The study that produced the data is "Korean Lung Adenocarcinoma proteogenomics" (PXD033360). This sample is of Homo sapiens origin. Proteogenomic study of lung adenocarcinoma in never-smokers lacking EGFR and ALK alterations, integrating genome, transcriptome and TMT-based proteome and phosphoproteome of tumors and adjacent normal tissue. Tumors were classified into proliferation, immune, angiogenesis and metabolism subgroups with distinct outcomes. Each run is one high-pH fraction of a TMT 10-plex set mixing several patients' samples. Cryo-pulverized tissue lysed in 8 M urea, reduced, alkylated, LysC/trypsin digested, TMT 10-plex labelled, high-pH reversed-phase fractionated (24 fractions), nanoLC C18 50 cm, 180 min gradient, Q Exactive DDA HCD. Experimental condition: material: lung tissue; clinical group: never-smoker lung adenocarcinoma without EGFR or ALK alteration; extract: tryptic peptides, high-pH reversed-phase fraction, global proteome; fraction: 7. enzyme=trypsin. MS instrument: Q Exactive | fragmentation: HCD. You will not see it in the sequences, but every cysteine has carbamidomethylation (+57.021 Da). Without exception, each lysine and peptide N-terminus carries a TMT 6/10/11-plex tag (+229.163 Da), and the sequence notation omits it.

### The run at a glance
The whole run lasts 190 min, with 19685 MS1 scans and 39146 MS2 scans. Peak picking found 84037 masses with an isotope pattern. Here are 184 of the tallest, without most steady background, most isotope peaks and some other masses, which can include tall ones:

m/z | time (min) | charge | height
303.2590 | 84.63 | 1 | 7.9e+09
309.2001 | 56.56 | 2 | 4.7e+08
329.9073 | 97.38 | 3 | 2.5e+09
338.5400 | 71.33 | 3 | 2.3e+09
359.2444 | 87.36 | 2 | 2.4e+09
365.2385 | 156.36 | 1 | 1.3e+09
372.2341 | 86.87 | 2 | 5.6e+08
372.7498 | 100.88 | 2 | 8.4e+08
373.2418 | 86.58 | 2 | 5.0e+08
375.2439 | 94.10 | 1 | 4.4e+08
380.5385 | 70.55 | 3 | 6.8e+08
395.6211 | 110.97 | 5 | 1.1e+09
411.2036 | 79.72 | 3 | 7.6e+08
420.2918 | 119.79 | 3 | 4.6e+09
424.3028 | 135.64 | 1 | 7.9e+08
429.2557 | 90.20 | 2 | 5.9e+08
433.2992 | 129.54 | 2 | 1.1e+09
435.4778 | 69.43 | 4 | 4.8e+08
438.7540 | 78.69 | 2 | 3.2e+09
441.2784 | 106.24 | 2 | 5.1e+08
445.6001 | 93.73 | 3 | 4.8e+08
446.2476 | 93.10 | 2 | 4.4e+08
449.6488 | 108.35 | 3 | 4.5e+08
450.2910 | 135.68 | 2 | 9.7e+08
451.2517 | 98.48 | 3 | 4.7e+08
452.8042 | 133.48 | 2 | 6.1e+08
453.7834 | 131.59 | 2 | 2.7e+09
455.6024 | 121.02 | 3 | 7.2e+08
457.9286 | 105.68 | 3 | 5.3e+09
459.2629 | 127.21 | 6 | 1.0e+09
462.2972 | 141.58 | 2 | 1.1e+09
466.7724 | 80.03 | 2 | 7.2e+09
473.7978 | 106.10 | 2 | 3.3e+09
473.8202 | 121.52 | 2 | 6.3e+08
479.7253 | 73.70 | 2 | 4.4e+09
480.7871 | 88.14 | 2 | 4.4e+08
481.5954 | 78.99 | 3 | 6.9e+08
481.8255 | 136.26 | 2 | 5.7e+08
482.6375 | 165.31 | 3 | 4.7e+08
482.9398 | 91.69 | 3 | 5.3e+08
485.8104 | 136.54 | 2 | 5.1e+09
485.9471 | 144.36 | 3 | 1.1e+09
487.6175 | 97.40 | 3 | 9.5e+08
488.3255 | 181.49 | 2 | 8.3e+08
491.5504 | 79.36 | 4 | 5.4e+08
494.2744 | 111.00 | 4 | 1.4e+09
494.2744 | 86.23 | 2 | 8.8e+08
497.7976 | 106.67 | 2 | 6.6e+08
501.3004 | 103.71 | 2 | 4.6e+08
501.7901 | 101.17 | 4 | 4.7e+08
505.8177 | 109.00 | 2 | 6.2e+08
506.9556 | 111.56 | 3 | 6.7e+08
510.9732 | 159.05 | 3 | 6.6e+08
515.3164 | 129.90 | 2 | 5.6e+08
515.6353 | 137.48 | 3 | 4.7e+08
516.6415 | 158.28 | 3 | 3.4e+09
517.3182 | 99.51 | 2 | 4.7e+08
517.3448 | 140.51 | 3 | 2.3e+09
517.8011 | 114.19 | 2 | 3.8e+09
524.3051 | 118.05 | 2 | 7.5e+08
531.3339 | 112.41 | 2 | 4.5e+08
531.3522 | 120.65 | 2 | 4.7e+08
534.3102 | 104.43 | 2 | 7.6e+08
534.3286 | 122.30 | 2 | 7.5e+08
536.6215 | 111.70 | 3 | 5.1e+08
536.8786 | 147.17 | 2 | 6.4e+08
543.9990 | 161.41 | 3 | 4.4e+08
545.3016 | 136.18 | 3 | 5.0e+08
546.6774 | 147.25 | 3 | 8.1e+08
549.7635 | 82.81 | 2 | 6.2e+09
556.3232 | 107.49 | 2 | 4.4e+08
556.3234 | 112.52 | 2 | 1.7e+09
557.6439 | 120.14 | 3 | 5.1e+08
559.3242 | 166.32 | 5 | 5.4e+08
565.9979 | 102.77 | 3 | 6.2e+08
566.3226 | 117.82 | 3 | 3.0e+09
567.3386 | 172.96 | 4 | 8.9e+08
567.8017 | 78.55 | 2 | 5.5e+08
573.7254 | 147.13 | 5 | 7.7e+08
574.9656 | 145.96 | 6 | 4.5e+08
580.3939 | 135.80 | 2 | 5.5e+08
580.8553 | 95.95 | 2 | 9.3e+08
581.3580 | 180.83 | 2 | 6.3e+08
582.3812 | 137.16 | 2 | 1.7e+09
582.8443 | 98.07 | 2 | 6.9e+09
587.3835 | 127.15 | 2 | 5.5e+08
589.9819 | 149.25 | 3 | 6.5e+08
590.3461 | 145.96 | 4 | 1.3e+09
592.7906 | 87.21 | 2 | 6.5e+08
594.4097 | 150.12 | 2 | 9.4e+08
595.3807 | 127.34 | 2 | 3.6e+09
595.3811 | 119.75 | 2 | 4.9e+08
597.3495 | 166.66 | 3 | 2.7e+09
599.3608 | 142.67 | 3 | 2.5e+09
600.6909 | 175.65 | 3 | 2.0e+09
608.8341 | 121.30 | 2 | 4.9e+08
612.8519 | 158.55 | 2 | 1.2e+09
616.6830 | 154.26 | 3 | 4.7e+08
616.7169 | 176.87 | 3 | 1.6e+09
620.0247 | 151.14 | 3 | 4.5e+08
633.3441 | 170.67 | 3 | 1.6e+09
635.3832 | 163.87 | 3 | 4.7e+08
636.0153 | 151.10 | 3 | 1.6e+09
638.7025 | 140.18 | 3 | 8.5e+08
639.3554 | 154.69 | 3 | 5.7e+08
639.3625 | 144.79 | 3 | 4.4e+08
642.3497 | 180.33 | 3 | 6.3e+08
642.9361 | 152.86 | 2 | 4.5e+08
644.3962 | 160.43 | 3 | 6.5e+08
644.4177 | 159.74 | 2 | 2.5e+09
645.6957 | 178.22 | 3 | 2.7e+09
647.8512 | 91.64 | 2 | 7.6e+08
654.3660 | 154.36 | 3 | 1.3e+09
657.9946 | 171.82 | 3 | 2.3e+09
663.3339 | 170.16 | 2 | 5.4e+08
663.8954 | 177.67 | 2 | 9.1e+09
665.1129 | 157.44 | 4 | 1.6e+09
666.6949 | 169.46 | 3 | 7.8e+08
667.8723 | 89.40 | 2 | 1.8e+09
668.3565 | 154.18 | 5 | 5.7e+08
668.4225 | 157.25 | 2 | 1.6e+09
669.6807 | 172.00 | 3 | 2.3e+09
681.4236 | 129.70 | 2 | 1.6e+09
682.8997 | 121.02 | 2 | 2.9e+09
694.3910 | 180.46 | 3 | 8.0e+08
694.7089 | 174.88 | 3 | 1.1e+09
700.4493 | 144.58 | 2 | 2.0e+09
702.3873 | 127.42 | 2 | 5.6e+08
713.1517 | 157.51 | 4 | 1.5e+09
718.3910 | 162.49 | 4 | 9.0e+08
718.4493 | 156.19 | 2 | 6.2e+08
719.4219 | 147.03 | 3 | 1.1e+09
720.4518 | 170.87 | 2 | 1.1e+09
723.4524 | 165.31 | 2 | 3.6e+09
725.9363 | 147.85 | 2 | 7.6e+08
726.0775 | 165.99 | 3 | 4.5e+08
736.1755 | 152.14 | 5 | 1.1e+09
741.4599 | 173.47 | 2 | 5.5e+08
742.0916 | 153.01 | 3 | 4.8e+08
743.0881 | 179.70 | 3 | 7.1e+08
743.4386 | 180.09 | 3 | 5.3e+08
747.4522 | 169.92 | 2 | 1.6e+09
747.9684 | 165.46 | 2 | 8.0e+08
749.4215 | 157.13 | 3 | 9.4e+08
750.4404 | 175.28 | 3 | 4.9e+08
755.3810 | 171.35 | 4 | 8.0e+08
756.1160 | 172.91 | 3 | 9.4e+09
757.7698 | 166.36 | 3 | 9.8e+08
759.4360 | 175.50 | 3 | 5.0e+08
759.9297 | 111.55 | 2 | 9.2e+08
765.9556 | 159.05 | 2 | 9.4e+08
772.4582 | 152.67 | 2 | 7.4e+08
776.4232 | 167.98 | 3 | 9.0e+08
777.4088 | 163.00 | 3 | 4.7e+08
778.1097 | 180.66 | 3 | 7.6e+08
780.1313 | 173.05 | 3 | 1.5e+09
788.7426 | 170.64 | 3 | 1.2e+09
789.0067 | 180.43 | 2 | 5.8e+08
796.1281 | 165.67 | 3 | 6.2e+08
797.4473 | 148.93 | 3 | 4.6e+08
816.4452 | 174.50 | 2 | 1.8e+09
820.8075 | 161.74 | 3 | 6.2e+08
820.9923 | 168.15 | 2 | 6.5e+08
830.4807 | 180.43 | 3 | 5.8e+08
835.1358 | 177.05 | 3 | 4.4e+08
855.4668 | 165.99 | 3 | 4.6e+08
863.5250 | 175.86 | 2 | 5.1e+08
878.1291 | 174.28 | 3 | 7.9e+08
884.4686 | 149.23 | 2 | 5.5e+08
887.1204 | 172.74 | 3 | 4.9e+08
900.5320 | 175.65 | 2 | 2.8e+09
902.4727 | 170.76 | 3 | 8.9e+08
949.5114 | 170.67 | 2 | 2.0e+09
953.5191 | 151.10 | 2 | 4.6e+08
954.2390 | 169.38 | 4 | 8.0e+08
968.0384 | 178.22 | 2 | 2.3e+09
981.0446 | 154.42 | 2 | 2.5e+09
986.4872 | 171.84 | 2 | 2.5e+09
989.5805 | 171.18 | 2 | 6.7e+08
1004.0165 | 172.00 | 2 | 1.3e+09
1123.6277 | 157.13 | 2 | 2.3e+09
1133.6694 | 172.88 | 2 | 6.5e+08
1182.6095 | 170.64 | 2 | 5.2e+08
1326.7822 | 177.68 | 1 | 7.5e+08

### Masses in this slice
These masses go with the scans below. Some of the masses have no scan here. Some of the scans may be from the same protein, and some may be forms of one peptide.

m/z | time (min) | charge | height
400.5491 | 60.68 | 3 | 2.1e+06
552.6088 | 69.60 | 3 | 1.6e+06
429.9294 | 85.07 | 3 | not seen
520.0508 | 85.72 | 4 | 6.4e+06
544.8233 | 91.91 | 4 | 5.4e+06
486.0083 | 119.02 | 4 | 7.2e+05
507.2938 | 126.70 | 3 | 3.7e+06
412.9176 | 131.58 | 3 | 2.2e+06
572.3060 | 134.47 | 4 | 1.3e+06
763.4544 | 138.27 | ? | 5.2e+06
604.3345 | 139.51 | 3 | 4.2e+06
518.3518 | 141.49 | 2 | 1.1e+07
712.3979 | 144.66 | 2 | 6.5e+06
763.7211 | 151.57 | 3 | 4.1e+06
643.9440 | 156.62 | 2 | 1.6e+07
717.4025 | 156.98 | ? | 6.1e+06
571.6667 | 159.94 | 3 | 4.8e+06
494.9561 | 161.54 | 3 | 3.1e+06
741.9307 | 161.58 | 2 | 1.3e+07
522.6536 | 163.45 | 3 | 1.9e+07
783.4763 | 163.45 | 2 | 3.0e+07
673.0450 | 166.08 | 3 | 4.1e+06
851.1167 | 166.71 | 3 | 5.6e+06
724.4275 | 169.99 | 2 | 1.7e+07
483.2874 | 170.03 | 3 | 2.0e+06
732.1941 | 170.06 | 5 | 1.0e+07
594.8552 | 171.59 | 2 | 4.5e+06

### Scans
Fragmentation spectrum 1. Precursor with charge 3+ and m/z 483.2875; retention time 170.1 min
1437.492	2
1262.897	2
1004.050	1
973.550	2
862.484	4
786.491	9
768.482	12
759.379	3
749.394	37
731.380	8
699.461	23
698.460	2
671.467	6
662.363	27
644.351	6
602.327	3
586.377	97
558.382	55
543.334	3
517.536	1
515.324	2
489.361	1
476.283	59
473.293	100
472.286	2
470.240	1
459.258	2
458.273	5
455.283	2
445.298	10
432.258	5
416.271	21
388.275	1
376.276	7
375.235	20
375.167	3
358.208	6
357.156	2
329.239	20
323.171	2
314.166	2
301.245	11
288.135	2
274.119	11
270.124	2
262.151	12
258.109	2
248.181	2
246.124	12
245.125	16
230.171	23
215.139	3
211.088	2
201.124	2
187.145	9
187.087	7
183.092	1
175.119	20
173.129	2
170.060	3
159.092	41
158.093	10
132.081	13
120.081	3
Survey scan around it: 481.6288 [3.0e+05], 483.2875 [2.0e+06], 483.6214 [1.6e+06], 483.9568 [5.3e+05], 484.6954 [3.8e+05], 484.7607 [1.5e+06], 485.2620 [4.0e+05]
Peptide: VSGLLSWTLSR, probability 0.99
Source protein: Cytosolic iron-sulfur assembly component 2A (CIAO2A, Q9H5X1)
Annotated peaks: 158.093 y1-NH3, 159.092 W immonium, 173.129 internal LS-CO, 175.119 y1, 187.145 internal TL-CO, 201.124 internal LS, 215.139 internal TL, 230.171 whole tag, 245.125 y2-NH3, 246.124 internal SW-CO, 262.151 y2, 270.124 internal WT-H2O, 274.119 internal SW, 288.135 internal WT, 301.245 a1, 323.171 y5-NH3++, 329.239 b1, 357.156 internal SWT-H2O, 358.208 y3-NH3, 375.167 internal SWT, 375.235 y3, 388.275 a2, 416.271 b2, 445.298 a3, 455.283 b3-H2O, 458.273 y4-H2O, 459.258 y4-NH3, 473.293 b3, 476.283 y4, 558.382 a4, 586.377 b4, 644.351 y5-H2O, 662.363 y5, 671.467 a5, 699.461 b5, 731.380 y6-H2O, 749.394 y6, 768.482 b6-H2O, 786.491 b6, 862.484 y7

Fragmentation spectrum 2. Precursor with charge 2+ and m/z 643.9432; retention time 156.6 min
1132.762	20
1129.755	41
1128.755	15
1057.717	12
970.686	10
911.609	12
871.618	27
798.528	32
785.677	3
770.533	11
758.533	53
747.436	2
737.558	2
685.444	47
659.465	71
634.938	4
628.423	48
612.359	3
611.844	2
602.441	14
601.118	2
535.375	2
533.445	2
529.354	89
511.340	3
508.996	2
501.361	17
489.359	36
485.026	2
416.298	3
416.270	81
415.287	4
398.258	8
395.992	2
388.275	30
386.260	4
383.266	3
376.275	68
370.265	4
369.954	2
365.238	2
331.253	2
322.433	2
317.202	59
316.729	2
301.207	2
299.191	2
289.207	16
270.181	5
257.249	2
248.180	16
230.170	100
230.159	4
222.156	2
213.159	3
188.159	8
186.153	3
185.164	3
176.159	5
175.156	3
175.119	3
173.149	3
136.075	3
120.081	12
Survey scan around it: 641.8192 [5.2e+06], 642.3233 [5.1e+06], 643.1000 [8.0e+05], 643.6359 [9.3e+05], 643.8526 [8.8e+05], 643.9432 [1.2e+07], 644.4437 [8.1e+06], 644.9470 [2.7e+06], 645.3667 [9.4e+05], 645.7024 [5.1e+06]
Peptide: SVIVGLIK, probability 0.99
Source protein: Ubiquitin-conjugating enzyme E2 variant 3 (UEVLD, Q8IX04)
Annotated peaks: 185.164 internal VI-CO, 213.159 internal VI, 230.170 whole tag, 270.181 internal IVG, 289.207 a1, 317.202 b1, 376.275 y1, 383.266 internal IVGL, 388.275 a2, 398.258 b2-H2O, 416.270 b2, 489.359 y2, 501.361 a3, 511.340 b3-H2O, 529.354 b3, 602.441 y3, 628.423 b4, 634.938 parent-H2O++, 659.465 y4, 685.444 b5, 758.533 y5, 770.533 a6, 798.528 b6, 871.618 y6, 911.609 b7, 970.686 y7

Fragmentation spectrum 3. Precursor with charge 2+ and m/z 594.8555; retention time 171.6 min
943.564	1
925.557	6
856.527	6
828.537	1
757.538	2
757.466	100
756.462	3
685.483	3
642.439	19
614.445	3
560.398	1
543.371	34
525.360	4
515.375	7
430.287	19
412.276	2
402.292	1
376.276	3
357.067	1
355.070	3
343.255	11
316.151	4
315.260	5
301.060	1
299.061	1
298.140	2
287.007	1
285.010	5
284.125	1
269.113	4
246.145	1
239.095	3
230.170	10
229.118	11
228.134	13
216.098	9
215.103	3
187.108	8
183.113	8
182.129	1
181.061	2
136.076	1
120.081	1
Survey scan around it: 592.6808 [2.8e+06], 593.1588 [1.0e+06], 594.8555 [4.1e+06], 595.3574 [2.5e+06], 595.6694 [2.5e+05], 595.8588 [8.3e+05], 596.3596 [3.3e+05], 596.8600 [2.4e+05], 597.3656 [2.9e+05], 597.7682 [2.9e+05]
Peptide: LSLVDVSQV, probability 0.99
Source protein: SPRY domain-containing protein 4 (SPRYD4, Q8WW59)
Annotated peaks: 187.108 internal VS, 215.103 internal VD, 216.098 internal SQ, 228.134 y2-H2O, 229.118 y2-NH3, 230.170 whole tag, 246.145 y2, 315.260 a1, 316.151 y3-NH3, 343.255 b1, 402.292 a2, 412.276 b2-H2O, 430.287 b2, 515.375 a3, 525.360 b3-H2O, 543.371 b3, 614.445 a4, 642.439 b4, 757.466 b5, 828.537 a6, 856.527 b6, 925.557 b7-H2O, 943.564 b7

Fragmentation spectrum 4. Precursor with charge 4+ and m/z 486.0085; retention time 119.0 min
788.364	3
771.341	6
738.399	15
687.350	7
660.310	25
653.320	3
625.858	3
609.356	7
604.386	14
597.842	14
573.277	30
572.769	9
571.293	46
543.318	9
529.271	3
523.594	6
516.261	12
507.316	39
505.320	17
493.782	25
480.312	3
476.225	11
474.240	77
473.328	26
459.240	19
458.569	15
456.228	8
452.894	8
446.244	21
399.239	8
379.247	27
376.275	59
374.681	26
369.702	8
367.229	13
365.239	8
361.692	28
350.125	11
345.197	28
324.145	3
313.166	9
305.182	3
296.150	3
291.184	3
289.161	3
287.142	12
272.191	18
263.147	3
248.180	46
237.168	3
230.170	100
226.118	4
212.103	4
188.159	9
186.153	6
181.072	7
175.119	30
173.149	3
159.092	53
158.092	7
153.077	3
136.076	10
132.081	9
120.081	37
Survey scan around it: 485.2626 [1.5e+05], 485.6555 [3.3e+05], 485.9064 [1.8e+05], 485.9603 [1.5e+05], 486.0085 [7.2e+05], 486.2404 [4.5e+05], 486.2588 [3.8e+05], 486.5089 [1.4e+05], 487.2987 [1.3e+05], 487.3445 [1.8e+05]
Peptide: unassigned

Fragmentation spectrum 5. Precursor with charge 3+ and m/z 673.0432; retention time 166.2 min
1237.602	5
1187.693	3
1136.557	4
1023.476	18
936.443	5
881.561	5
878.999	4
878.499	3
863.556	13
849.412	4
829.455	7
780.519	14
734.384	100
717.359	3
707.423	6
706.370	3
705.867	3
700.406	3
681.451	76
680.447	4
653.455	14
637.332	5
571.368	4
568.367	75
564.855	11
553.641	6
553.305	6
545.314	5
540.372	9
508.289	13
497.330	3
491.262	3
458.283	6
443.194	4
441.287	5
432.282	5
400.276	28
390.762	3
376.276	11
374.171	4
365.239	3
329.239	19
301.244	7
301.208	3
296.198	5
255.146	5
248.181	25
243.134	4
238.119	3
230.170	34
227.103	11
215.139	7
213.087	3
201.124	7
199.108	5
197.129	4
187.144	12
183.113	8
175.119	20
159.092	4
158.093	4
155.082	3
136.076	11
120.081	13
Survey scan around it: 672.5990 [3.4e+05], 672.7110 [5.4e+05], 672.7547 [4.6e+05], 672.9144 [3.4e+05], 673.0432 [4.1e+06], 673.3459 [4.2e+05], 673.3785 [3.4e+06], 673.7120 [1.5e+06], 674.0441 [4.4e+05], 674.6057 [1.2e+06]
Peptide: VAPALVTLSSDPEFSVR, probability 0.99
Source protein: RAB11-binding protein RELCH (RELCH, Q9P260)
Annotated peaks: 120.081 F immonium, 158.093 y1-NH3, 175.119 y1, 183.113 internal VT-H2O, 187.144 internal TL-CO, 197.129 internal TL-H2O, 199.108 internal PE-CO, 201.124 internal VT, 213.087 internal DP, 215.139 internal TL, 227.103 internal PE, 230.170 whole tag, 301.244 a1, 329.239 b1, 374.171 internal PEF, 400.276 b2, 491.262 y4-NH3, 497.330 b3, 508.289 y4, 540.372 a4, 568.367 b4, 637.332 y5, 653.455 a5, 681.451 b5, 717.359 y6-NH3, 734.384 y6, 780.519 b6, 849.412 y7, 863.556 b7-H2O, 881.561 b7, 936.443 y8, 1023.476 y9, 1136.557 y10, 1237.602 y11

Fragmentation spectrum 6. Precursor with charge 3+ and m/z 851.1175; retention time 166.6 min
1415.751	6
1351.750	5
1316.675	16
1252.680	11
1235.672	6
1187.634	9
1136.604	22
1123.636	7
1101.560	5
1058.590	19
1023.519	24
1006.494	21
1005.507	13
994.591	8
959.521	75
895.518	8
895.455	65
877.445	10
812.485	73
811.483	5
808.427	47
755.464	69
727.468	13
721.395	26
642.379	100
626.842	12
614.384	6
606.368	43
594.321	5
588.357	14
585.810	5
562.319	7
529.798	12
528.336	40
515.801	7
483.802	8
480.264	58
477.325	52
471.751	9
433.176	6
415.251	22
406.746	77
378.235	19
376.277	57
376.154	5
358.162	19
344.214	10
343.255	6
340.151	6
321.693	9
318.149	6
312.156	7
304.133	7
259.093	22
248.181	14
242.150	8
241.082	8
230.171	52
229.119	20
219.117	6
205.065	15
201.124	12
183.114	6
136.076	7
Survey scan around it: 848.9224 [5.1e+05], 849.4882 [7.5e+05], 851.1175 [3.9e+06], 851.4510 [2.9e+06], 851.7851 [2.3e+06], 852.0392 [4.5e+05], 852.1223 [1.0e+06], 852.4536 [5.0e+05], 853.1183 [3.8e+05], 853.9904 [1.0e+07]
Peptide: NALNIGM[+15.9949]VEEVLQSSDETK, probability 0.99
Source protein: Ethylmalonyl-CoA decarboxylase (ECHDC1, Q9NTX5)
Annotated peaks: 201.124 internal VE-CO, 205.065 internal GM[+15.9949], 229.119 internal VE, 230.171 whole tag, 241.082 internal EE-H2O, 242.150 internal LQ, 259.093 internal EE, 304.133 internal GM[+15.9949]V, 318.149 internal IGM[+15.9949], 340.151 internal VEE-H2O, 344.214 b1, 358.162 internal VEE, 376.154 internal M[+15.9949]VE, 376.277 y1, 415.251 b2, 433.176 internal GM[+15.9949]VE, 477.325 y2, 528.336 b3, 588.357 y3-H2O, 606.368 y3, 614.384 a4, 642.379 b4, 721.395 y4, 727.468 a5, 755.464 b5, 808.427 y5, 812.485 b6, 877.445 y6-H2O, 895.455 y6, 895.518 b7-CH4SO, 959.521 b7, 994.591 b8-CH4SO, 1005.507 y7-H2O, 1006.494 y7-NH3, 1023.519 y7, 1058.590 b8, 1123.636 b9-CH4SO, 1136.604 y8, 1187.634 b9, 1235.672 y9, 1252.680 b10-CH4SO, 1316.675 b10, 1351.750 b11-CH4SO, 1415.751 b11

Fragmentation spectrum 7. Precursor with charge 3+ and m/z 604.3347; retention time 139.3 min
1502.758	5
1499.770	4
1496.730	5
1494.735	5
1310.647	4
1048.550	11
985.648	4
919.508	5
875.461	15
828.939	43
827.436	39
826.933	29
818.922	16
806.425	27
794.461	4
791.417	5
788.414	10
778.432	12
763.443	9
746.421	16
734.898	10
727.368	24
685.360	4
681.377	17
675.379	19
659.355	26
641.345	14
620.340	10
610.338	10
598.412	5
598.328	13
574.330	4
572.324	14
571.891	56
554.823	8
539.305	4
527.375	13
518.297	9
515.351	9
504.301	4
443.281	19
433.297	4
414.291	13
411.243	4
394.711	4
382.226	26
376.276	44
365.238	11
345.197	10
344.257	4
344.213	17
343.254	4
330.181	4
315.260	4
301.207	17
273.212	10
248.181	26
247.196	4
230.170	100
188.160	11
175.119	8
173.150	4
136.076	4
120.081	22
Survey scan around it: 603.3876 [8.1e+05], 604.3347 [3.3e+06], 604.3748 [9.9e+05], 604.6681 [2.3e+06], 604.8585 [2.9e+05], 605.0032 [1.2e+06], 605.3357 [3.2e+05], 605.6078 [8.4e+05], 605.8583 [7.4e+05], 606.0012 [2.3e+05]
Peptide: NVESFLEACRK, probability 0.99
Source protein: Leucine-rich repeat and calponin homology domain-containing protein 4 (LRCH4, O75427)
Annotated peaks: 120.081 F immonium, 230.170 whole tag, 344.213 b1, 376.276 y1, 382.226 y4++, 443.281 b2, 515.351 y2-NH3, 572.324 b3, 598.328 parent-H2O+++, 620.340 y8++, 641.345 b4-H2O, 659.355 b4, 675.379 y3-NH3, 746.421 y4-NH3, 763.443 y4, 778.432 a5, 788.414 b5-H2O, 806.425 b5, 875.461 y5-NH3, 919.508 b6, 1048.550 b7

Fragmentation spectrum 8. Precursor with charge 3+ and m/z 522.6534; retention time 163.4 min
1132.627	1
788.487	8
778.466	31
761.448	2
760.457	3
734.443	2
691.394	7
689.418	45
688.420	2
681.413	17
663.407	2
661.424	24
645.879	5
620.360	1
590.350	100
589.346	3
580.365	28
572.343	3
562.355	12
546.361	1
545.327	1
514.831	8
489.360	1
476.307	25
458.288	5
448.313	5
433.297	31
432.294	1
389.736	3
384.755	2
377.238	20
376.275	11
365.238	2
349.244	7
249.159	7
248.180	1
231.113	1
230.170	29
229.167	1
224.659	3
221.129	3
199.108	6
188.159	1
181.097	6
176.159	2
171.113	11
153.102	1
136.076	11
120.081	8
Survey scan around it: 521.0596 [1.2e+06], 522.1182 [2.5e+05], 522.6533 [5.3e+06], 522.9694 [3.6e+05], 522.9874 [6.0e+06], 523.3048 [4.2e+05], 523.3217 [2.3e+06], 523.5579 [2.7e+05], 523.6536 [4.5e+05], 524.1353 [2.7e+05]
Peptide: FVNVVPTFGK, probability 0.99
Source protein: Ubiquitin-like FUBI-ribosomal protein eS30 fusion protein (FAU, P62861)
Annotated peaks: 120.081 F immonium, 171.113 internal PT-CO, 181.097 internal PT-H2O, 199.108 internal PT, 230.170 whole tag, 349.244 a1, 376.275 y1, 377.238 b1, 389.736 y5++, 433.297 y2, 448.313 a2, 476.307 b2, 562.355 a3, 572.343 b3-H2O, 580.365 y3, 590.350 b3, 661.424 a4, 663.407 y4-H2O, 681.413 y4, 689.418 b4, 760.457 y5-H2O, 778.466 y5, 788.487 b5

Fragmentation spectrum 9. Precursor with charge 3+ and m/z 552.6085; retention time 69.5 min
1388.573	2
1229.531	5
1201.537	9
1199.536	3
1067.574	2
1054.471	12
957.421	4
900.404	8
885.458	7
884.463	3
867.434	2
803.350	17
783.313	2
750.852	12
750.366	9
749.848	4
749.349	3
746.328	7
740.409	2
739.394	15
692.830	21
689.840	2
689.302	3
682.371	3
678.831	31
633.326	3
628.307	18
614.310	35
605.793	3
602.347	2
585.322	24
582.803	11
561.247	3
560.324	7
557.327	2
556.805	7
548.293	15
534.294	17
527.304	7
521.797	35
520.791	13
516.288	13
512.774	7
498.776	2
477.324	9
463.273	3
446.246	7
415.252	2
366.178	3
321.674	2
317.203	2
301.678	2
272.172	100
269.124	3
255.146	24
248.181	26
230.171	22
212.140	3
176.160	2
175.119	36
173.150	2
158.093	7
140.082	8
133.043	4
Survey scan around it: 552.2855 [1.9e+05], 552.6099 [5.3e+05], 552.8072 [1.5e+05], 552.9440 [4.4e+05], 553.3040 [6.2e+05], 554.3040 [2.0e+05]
Peptide: SERPGPGGGACEPR, probability 0.99
Source protein: Cytokine receptor-like factor 1 (CRLF1, O75462)
Annotated peaks: 133.043 C(cam) immonium, 158.093 y1-NH3, 175.119 y1, 230.171 whole tag, 255.146 y2-NH3, 269.124 internal GPGG, 272.172 y2, 301.678 b3++, 317.203 b1, 366.178 internal PGPGG, 446.246 b2, 512.774 b9++, 548.293 b10++, 561.247 y4, 585.322 b3-NH3, 602.347 b3, 605.793 y12++, 628.307 b11++, 682.371 b4-NH3, 689.302 y6, 692.830 b12++, 739.394 b5-NH3, 746.328 y7, 803.350 y8, 900.404 y9, 957.421 y10, 1054.471 y11

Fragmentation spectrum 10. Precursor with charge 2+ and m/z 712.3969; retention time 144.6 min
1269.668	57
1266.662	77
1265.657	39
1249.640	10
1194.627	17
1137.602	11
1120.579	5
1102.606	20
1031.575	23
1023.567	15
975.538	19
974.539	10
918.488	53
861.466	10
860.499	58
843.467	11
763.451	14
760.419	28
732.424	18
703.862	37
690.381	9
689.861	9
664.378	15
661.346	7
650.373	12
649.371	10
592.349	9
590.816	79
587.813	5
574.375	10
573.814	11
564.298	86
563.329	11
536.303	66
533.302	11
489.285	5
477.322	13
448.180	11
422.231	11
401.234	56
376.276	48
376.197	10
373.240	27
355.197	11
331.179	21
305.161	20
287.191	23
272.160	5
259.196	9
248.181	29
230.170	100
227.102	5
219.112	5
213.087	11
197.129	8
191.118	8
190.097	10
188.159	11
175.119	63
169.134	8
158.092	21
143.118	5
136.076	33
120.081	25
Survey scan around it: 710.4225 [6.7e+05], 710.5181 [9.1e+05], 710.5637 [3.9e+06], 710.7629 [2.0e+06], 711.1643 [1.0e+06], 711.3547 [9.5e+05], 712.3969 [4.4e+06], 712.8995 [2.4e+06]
Peptide: GNYPVTGLAFR, probability 0.99
Source protein: Vacuolar protein sorting-associated protein 11 homolog (VPS11, Q9H270)
Annotated peaks: 120.081 F immonium, 136.076 Y immonium, 158.092 y1-NH3, 169.134 internal PV-CO, 175.119 y1, 191.118 internal AF-CO, 197.129 internal PV, 219.112 internal AF, 230.170 whole tag, 259.196 a1, 272.160 internal TGL, 287.191 b1, 305.161 y2-NH3, 355.197 internal PVTG, 373.240 a2, 376.197 y3-NH3, 401.234 b2, 489.285 y4-NH3, 536.303 a3, 563.329 y5, 564.298 b3, 661.346 b4, 664.378 y6, 732.424 a5, 760.419 b5, 763.451 y7, 860.499 y8, 861.466 b6, 918.488 b7, 1023.567 y9, 1031.575 b8, 1102.606 b9, 1120.579 y10-NH3, 1137.602 y10

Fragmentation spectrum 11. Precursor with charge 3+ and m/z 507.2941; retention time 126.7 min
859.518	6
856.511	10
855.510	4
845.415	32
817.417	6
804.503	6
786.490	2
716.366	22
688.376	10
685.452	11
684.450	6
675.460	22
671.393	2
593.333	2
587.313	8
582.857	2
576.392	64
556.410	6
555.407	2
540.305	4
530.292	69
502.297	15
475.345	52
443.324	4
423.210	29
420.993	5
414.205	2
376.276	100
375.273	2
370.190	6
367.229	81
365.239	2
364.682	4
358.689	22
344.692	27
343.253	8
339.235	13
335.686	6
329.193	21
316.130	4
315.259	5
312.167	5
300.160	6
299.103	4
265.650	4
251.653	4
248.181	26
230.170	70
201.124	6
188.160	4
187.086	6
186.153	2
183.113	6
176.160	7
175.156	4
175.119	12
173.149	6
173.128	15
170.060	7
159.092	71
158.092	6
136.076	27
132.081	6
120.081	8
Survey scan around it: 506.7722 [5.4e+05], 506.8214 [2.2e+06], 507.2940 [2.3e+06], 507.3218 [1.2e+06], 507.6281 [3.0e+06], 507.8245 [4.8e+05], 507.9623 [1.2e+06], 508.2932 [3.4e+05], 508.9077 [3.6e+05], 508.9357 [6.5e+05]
Peptide: HYWEVTVK, probability 0.99
Source protein: SPRY domain-containing protein 4 (SPRYD4, Q8WW59)
Annotated peaks: 136.076 Y immonium, 159.092 W immonium, 173.128 internal VT-CO, 183.113 internal VT-H2O, 201.124 internal VT, 230.170 whole tag, 265.650 b2++, 316.130 internal WE, 339.235 a1, 358.689 b3++, 367.229 b1, 376.276 y1, 414.205 b4-H2O++, 423.210 b4++, 475.345 y2, 502.297 a2, 530.292 b2, 576.392 y3, 675.460 y4, 688.376 a3, 716.366 b3, 786.490 y5-H2O, 804.503 y5, 817.417 a4, 845.415 b4

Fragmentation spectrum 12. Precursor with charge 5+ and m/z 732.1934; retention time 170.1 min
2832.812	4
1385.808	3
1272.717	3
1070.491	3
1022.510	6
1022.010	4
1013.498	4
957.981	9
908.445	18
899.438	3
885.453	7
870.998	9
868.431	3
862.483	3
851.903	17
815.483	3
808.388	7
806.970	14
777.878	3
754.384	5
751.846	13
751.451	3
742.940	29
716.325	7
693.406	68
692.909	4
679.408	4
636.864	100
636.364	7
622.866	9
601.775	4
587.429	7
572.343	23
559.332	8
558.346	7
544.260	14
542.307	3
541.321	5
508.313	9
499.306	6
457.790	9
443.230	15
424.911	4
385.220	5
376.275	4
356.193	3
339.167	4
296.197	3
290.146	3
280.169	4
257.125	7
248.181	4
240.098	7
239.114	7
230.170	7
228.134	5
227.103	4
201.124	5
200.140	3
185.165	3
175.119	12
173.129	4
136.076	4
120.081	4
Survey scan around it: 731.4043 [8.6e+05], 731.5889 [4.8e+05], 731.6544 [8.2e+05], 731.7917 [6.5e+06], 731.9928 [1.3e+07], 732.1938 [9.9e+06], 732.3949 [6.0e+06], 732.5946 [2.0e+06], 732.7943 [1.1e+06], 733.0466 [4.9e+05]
Peptide: KPTETQELVQQVLSLATQDSDNPDLRDR with an M+2 precursor, probability 0.99
Source protein: AP-1 complex subunit beta-1 (AP1B1, Q10567)
Annotated peaks: 173.129 internal LS-CO, 175.119 y1, 200.140 internal VQ-CO, 201.124 internal LS, 228.134 internal VQ, 230.170 whole tag, 257.125 internal QQ, 280.169 y4++, 290.146 y2, 356.193 internal VQQ, 385.220 internal DLR, 443.230 y7++, 457.790 b4++, 499.306 b5-H2O++, 508.313 b5++, 541.321 y4-H2O, 542.307 y4-NH3, 544.260 y9++, 559.332 y4, 572.343 b6++, 587.429 b1, 601.775 y10++, 636.864 b7++, 693.406 b8++, 716.325 y12++, 742.940 b9++, 751.846 y13++, 754.384 y6-NH3, 806.970 b10++, 808.388 y14++, 851.903 y15++, 862.483 b11-NH3++, 868.431 y7-NH3, 870.998 b11++, 885.453 y7, 899.438 y16-H2O++, 908.445 y16++, 957.981 y17++, 1013.498 y18-NH3++, 1022.010 y18++, 1022.510 y18++ M+1, 1070.491 y9-NH3, 1272.717 b7, 1385.808 b8

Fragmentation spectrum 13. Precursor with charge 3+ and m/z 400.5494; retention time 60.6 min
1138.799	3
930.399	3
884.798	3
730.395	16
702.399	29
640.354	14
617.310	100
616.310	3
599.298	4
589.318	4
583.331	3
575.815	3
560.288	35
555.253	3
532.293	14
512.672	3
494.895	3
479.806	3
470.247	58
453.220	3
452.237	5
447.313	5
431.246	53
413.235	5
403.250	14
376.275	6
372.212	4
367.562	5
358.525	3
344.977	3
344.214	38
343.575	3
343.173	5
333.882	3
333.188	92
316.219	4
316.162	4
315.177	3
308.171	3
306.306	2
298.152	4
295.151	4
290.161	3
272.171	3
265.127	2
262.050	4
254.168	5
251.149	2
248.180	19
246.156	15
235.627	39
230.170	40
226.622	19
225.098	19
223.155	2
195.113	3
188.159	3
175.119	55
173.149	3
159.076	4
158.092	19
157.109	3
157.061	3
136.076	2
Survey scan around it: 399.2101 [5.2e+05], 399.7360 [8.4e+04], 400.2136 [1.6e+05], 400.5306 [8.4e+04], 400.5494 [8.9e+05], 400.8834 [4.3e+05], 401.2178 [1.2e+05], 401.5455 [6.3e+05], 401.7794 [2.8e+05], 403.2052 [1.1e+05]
Peptide: NSEGLHSAR, probability 0.99
Source protein: Cytosolic phospholipase A2 (PLA2G4A, P47712)
Annotated peaks: 157.109 y1-H2O, 158.092 y1-NH3, 159.076 internal SA, 175.119 y1, 223.155 internal LH-CO, 225.098 internal HS, 226.622 y4-H2O++, 230.170 whole tag, 235.627 y4++, 246.156 y2, 251.149 internal LH, 308.171 internal GLH, 315.177 y3-H2O, 316.162 y3-NH3, 316.219 a1, 333.188 y3, 344.214 b1, 403.250 a2, 413.235 b2-H2O, 431.246 b2, 452.237 y4-H2O, 453.220 y4-NH3, 470.247 y4, 532.293 a3, 560.288 b3, 583.331 y5, 589.318 a4, 599.298 b4-H2O, 617.310 b4, 640.354 y6, 702.399 a5, 730.395 b5

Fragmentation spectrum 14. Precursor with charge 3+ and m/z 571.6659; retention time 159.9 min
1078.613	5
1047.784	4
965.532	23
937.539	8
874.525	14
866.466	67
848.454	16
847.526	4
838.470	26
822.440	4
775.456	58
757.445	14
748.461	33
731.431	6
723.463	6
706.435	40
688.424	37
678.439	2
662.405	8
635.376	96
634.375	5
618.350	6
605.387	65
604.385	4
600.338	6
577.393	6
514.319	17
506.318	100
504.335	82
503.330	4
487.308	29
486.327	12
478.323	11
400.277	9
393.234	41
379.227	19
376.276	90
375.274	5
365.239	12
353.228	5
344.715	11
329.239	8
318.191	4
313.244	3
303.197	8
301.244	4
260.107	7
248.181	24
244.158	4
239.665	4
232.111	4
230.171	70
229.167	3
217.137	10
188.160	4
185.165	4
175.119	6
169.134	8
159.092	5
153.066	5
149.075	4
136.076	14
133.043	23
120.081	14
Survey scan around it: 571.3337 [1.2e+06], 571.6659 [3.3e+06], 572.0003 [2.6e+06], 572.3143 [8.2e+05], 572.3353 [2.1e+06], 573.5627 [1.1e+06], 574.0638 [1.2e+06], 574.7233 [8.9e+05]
Peptide: YIVTCVIMQK, probability 0.99
Source protein: Dynein light chain Tctex-type 1 (DYNLT1, P63172)
Annotated peaks: 133.043 C(cam) immonium, 136.076 Y immonium, 230.171 whole tag, 232.111 internal CV-CO, 244.158 y2-NH3++, 260.107 internal CV, 318.191 y3++, 365.239 a1, 376.276 y1, 393.234 b1, 478.323 a2, 486.327 y2-H2O, 487.308 y2-NH3, 504.335 y2, 506.318 b2, 577.393 a3, 605.387 b3, 618.350 y3-NH3, 635.376 y3, 678.439 a4, 688.424 b4-H2O, 706.435 b4, 731.431 y4-NH3, 748.461 y4, 838.470 a5, 847.526 y5, 848.454 b5-H2O, 866.466 b5, 937.539 a6, 965.532 b6, 1078.613 b7

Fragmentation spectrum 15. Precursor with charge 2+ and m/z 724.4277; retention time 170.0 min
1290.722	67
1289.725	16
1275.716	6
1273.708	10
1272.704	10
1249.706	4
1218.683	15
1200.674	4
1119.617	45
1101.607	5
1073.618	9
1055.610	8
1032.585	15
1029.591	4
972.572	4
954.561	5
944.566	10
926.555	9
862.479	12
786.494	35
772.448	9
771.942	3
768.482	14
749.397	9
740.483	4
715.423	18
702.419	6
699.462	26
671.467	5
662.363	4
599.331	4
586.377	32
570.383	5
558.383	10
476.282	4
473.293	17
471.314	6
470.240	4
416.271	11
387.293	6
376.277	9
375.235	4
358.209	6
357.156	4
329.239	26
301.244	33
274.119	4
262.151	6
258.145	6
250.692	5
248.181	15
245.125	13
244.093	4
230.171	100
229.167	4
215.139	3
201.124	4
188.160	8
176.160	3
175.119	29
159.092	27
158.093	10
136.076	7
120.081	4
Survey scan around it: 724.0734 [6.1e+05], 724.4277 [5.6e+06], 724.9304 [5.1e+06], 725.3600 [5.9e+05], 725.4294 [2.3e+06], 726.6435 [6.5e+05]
The same neutral mass as scan 1, in a different charge state and at about the same time. Shared peaks include scan 1's b6, y1, y2, y3, y4, y5, y6 and y7.
Peptide: VSGLLSWTLSR, probability 0.99
Source protein: Cytosolic iron-sulfur assembly component 2A (CIAO2A, Q9H5X1)
Annotated peaks: 158.093 y1-NH3, 159.092 W immonium, 175.119 y1, 201.124 internal LS, 215.139 internal TL, 230.171 whole tag, 245.125 y2-NH3, 258.145 internal SGL, 262.151 y2, 274.119 internal SW, 301.244 a1, 329.239 b1, 358.209 y3-NH3, 375.235 y3, 416.271 b2, 473.293 b3, 476.282 y4, 558.383 a4, 586.377 b4, 662.363 y5, 671.467 a5, 699.462 b5, 715.423 parent-H2O++, 749.397 y6, 768.482 b6-H2O, 786.494 b6, 862.479 y7, 954.561 b7-H2O, 972.572 b7, 1032.585 y9, 1055.610 b8-H2O, 1073.618 b8, 1101.607 y10-H2O, 1119.617 y10

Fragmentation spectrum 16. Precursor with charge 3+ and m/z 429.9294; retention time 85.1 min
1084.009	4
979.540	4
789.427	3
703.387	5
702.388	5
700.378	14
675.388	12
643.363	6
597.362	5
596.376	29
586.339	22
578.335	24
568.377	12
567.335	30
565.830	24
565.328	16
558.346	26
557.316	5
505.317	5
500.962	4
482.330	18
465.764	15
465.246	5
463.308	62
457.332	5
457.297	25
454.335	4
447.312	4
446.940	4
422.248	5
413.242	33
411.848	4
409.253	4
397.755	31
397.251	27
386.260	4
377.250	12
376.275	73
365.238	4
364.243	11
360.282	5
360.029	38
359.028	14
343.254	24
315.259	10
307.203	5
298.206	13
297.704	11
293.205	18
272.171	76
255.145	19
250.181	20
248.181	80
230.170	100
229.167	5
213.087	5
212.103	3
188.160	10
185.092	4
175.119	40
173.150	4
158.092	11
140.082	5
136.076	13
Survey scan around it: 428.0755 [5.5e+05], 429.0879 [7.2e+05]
Peptide: LRNPDSK, probability 0.90
Source protein: Nucleosome-remodeling factor subunit BPTF (BPTF, Q12830)
Annotated peaks: 230.170 whole tag, 250.181 b2++, 307.203 b3++, 315.259 a1, 343.254 b1, 376.275 y1, 413.242 b5++, 463.308 y2, 482.330 b2-NH3, 578.335 y3, 596.376 b3-NH3, 675.388 y4, 789.427 y5

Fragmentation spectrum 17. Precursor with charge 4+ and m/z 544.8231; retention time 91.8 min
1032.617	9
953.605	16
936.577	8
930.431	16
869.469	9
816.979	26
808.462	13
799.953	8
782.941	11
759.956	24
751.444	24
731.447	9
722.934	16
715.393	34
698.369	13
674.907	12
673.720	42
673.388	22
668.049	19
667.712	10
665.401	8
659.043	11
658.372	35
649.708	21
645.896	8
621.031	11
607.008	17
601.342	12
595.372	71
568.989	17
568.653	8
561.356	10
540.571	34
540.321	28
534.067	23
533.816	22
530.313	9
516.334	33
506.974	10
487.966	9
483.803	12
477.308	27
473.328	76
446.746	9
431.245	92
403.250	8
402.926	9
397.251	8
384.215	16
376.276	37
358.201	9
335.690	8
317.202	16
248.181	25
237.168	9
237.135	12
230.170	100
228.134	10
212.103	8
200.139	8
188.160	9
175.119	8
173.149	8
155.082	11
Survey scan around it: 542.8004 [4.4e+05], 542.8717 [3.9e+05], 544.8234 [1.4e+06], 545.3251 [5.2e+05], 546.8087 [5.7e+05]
Peptide: SNINGPGTPRPLNRPK, probability 0.99
Source protein: Serine/threonine-protein phosphatase 4 regulatory subunit 2 (PPP4R2, Q9NY27)
Annotated peaks: 155.082 internal GP, 200.139 internal NI-CO, 212.103 internal GPG, 228.134 internal NI, 230.170 whole tag, 237.168 y2++, 317.202 b1, 376.276 y1, 402.926 y8+++, 403.250 a2, 431.245 b2, 473.328 y2, 477.308 y6++, 487.966 y11+++, 506.974 y12+++, 516.334 a3, 540.321 parent-H2O++++, 540.571 parent-NH3++++, 568.653 b14+++, 595.372 y8-NH3++, 645.896 y9-NH3++, 658.372 b4, 698.369 b5-NH3, 715.393 b5, 722.934 y11-NH3++, 731.447 y11++, 751.444 y12-NH3++, 759.956 y12++, 808.462 y13-NH3++, 816.979 y13++, 869.469 b7, 936.577 y6-NH3, 953.605 y6

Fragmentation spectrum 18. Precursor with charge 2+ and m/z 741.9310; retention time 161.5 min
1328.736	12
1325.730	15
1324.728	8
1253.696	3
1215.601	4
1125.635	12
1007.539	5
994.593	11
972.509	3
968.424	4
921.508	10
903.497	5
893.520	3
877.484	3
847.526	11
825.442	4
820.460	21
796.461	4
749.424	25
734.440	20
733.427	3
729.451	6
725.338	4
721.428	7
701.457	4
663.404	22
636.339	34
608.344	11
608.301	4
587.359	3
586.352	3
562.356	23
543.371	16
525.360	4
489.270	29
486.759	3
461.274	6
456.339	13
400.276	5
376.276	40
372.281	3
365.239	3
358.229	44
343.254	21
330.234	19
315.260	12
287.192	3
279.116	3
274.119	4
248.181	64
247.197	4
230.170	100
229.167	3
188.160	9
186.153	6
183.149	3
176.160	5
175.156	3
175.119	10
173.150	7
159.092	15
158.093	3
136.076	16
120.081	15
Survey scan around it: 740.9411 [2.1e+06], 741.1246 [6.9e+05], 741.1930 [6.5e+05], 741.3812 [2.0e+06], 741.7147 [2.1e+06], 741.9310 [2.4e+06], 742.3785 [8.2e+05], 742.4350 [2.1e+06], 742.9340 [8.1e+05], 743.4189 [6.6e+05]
Peptide: QMFLATWK, probability 0.99
Source protein: AP-1 complex subunit beta-1 (AP1B1, Q10567)
Annotated peaks: 120.081 F immonium, 159.092 W immonium, 230.170 whole tag, 279.116 internal MF, 330.234 a1, 358.229 b1, 376.276 y1, 461.274 a2, 489.270 b2, 562.356 y2, 608.344 a3, 636.339 b3, 663.404 y3, 721.428 a4, 734.440 y4, 749.424 b4, 820.460 b5, 847.526 y5, 903.497 b6-H2O, 921.508 b6, 994.593 y6, 1125.635 y7

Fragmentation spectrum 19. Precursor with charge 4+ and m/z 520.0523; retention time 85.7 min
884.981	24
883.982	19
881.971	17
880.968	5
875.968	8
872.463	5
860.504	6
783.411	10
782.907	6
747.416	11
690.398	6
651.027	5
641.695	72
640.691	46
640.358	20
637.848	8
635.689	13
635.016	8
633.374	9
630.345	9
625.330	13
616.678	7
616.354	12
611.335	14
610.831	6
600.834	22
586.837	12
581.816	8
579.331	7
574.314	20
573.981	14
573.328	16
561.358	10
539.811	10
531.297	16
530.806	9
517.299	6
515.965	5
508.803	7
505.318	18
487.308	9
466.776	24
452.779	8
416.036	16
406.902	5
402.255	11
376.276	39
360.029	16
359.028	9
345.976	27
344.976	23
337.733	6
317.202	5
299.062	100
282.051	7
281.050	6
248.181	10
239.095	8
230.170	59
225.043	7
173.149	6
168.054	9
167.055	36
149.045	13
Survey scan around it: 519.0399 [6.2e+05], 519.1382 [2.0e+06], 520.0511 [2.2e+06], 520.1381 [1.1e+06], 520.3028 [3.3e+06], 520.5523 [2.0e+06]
Peptide: SKEEERLNQEK, probability 0.99
Source protein: Myelin protein zero-like protein 2 (MPZL2, O60487)
Annotated peaks: 230.170 whole tag, 317.202 b1, 337.733 b2++, 376.276 y1, 402.255 b3++, 466.776 b4++, 487.308 y2-H2O, 505.318 y2, 508.803 y6++, 531.297 b5++, 573.328 y7++, 600.834 b6-NH3++, 616.354 y3-NH3, 633.374 y3, 637.848 y8++, 747.416 y4, 860.504 y5

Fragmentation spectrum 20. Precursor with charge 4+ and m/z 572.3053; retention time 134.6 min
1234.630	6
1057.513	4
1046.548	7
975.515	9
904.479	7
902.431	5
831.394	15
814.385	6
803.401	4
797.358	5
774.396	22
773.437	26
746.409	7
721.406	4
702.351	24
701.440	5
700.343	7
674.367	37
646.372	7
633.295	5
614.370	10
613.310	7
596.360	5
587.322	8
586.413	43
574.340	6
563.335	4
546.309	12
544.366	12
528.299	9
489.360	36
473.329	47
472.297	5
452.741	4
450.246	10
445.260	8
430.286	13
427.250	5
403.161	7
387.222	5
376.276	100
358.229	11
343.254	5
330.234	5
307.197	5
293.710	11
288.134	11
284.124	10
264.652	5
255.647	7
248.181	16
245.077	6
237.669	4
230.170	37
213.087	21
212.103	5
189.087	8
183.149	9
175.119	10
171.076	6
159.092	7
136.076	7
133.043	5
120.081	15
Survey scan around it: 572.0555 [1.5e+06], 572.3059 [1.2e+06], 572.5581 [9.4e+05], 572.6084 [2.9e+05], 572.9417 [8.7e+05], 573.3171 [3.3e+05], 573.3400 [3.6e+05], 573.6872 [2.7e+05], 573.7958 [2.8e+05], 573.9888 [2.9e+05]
Peptide: QSTQVMAASM[+15.9949]SAFDPLK, probability 0.90
Source protein: Protein TFG (TFG, Q92734)
Annotated peaks: 120.081 F immonium, 171.076 internal ST-H2O, 189.087 internal ST, 213.087 internal DP, 230.170 whole tag, 293.710 y3++, 330.234 a1, 358.229 b1, 376.276 y1, 427.250 b2-H2O, 445.260 b2, 489.360 y2, 528.299 b3-H2O, 546.309 b3, 586.413 y3, 646.372 a4, 674.367 b4, 701.440 y4, 773.437 b5, 904.479 b6, 975.515 b7, 1046.548 b8
Apparently also in the isolation window: EIDDEANSYFQR/3 at m/z 572.61, with 175.119 y1, 450.246 y3, 472.297 b2, 587.322 b3, 613.310 y4, 700.343 y5, 702.351 b4, 814.385 y6, 831.394 b5, 902.431 b6

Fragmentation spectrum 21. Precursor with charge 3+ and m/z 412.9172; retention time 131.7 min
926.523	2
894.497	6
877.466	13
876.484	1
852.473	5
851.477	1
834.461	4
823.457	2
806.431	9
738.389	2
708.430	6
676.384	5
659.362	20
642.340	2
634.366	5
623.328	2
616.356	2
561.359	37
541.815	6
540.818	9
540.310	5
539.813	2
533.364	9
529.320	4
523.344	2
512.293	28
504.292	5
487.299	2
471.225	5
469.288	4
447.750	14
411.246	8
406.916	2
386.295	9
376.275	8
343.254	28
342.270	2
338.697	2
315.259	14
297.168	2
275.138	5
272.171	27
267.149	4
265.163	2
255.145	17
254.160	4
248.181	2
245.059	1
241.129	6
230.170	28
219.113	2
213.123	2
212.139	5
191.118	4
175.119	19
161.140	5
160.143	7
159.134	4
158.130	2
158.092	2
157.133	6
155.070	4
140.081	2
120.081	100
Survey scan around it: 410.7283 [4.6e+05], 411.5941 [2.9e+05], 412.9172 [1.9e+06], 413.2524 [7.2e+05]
Peptide: IAFFTRPR, probability 0.99
Source protein: Protein WWC3 (WWC3, Q9ULE0)
Annotated peaks: 120.081 F immonium, 158.092 y1-NH3, 175.119 y1, 191.118 internal AF-CO, 219.113 internal AF, 230.170 whole tag, 254.160 y2-H2O, 255.145 y2-NH3, 265.163 y4++, 272.171 y2, 315.259 a1, 338.697 y5++, 343.254 b1, 386.295 a2, 406.916 parent-H2O+++, 411.246 y3-NH3, 447.750 y7++, 512.293 y4-NH3, 529.320 y4, 533.364 a3, 561.359 b3, 659.362 y5-NH3, 676.384 y5, 708.430 b4, 806.431 y6-NH3, 823.457 y6, 876.484 y7-H2O, 877.466 y7-NH3, 894.497 y7

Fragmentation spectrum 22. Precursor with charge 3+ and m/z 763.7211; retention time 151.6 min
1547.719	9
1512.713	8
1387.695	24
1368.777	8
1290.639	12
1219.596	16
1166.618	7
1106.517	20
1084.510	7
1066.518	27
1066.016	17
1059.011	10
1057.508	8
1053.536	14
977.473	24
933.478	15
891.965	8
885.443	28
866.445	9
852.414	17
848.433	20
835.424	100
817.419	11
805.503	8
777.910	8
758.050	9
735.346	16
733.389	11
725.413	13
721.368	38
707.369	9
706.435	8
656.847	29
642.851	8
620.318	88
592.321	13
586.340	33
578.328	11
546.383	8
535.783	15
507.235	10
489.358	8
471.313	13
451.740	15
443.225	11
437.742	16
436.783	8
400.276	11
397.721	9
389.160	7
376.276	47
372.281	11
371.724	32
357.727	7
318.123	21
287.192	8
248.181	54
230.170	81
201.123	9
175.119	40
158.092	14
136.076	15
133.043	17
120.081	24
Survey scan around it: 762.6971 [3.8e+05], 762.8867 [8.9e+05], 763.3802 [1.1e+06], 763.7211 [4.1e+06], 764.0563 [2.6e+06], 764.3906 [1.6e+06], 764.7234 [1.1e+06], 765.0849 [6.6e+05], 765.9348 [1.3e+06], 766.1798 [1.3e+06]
Peptide: GLADRCPALEELDLTACR, probability 0.99
Source protein: F-box/LRR-repeat protein 15 (FBXL15, Q9H469)
Annotated peaks: 133.043 C(cam) immonium, 158.092 y1-NH3, 175.119 y1, 230.170 whole tag, 287.192 b1, 318.123 y2-NH3, 371.724 b5++, 372.281 a2, 389.160 y3-NH3, 400.276 b2, 443.225 b6-NH3++, 451.740 b6++, 471.313 b3, 507.235 y4, 535.783 b8++, 586.340 b4, 592.321 b9++, 620.318 y5, 656.847 b10++, 721.368 b11++, 725.413 b5-NH3, 735.346 y6, 758.050 parent-NH3+++, 777.910 b12++, 835.424 b13++, 848.433 y7, 852.414 y14++, 885.443 b6-NH3, 891.965 b14++, 933.478 b15-H2O++, 977.473 y8, 1053.536 b8-NH3, 1106.517 y9, 1166.618 b9-NH3, 1219.596 y10, 1290.639 y11, 1387.695 y12, 1547.719 y13

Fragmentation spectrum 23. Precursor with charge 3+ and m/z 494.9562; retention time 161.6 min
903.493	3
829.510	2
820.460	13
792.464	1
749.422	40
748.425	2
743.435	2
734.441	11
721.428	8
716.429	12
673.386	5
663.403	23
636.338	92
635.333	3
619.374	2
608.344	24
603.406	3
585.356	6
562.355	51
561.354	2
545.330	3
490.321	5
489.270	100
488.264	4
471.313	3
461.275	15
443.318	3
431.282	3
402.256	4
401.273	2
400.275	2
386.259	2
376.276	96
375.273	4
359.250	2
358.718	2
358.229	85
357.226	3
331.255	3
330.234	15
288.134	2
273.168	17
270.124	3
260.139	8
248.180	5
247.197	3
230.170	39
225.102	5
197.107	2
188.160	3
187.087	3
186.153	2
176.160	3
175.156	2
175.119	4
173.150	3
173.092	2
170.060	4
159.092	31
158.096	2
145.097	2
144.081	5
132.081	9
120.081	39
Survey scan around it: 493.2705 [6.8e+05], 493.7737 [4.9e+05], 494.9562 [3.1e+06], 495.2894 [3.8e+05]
The same neutral mass as scan 18, in a different charge state and at about the same time. Shared peaks include scan 18's b2, b3, b4, b5, y1, y2, y3 and y4.
Peptide: QMFLATWK, probability 0.99
Source protein: AP-1 complex subunit beta-1 (AP1B1, Q10567)
Annotated peaks: 120.081 F immonium, 145.097 internal AT-CO, 159.092 W immonium, 173.092 internal AT, 230.170 whole tag, 260.139 internal TW-CO, 270.124 internal TW-H2O, 273.168 y2-NH3++, 288.134 internal TW, 330.234 a1, 358.229 b1, 358.718 y4-H2O++, 359.250 y1-NH3, 376.276 y1, 461.275 a2, 489.270 b2, 545.330 y2-NH3, 562.355 y2, 608.344 a3, 636.338 b3, 663.403 y3, 716.429 y4-H2O, 721.428 a4, 734.441 y4, 749.422 b4, 792.464 a5, 820.460 b5, 829.510 y5-H2O, 903.493 b6-H2O

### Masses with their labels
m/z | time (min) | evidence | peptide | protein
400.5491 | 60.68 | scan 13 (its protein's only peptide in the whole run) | NSEGLHSAR | PLA2G4A (rests on one peptide)
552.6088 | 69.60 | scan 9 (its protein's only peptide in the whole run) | SERPGPGGGACEPR | CRLF1 (rests on one peptide)
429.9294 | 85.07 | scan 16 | LRNPDSK | BPTF
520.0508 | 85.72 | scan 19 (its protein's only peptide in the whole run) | SKEEERLNQEK | MPZL2 (rests on one peptide)
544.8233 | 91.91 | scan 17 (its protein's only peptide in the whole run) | SNINGPGTPRPLNRPK | PPP4R2 (rests on one peptide)
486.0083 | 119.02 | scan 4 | unknown | -
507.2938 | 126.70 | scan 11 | HYWEVTVK | SPRYD4
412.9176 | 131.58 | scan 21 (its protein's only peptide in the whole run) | IAFFTRPR | WWC3 (rests on one peptide)
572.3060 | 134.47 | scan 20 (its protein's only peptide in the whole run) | QSTQVMAASM[+15.9949]SAFDPLK | TFG (rests on one peptide)
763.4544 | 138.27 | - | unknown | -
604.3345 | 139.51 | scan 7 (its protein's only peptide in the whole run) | NVESFLEACRK | LRCH4 (rests on one peptide)
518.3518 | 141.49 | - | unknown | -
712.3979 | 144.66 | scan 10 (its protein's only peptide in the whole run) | GNYPVTGLAFR | VPS11 (rests on one peptide)
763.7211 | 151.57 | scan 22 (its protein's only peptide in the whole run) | GLADRCPALEELDLTACR | FBXL15 (rests on one peptide)
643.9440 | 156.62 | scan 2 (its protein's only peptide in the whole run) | SVIVGLIK | UEVLD (rests on one peptide)
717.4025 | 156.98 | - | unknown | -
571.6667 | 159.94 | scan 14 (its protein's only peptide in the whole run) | YIVTCVIMQK | DYNLT1 (rests on one peptide)
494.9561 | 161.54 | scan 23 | QMFLATWK | AP1B1
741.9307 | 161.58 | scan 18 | QMFLATWK | AP1B1
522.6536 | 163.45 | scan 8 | FVNVVPTFGK | FAU
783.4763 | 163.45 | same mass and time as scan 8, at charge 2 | FVNVVPTFGK | FAU
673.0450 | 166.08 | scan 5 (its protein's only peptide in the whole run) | VAPALVTLSSDPEFSVR | RELCH (rests on one peptide)
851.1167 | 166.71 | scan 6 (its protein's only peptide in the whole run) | NALNIGM[+15.9949]VEEVLQSSDETK | ECHDC1 (rests on one peptide)
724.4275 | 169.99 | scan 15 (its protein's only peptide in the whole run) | VSGLLSWTLSR | CIAO2A (rests on one peptide)
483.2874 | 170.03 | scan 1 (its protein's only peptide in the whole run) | VSGLLSWTLSR | CIAO2A (rests on one peptide)
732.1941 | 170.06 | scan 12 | KPTETQELVQQVLSLATQDSDNPDLRDR with an M+2 precursor | AP1B1
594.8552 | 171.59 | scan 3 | LSLVDVSQV | SPRYD4

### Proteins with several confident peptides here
- Scans 3 and 11: 2 peptides of SPRY domain-containing protein 4 (SPRYD4, Q8WW59). These scans cover residues 88-95 and 162-170 of its 207 residues.
- Scans 12, 18 and 23: 2 peptides of AP-1 complex subunit beta-1 (AP1B1, Q10567). These scans cover residues 495-522 and 844-851 of its 949 residues.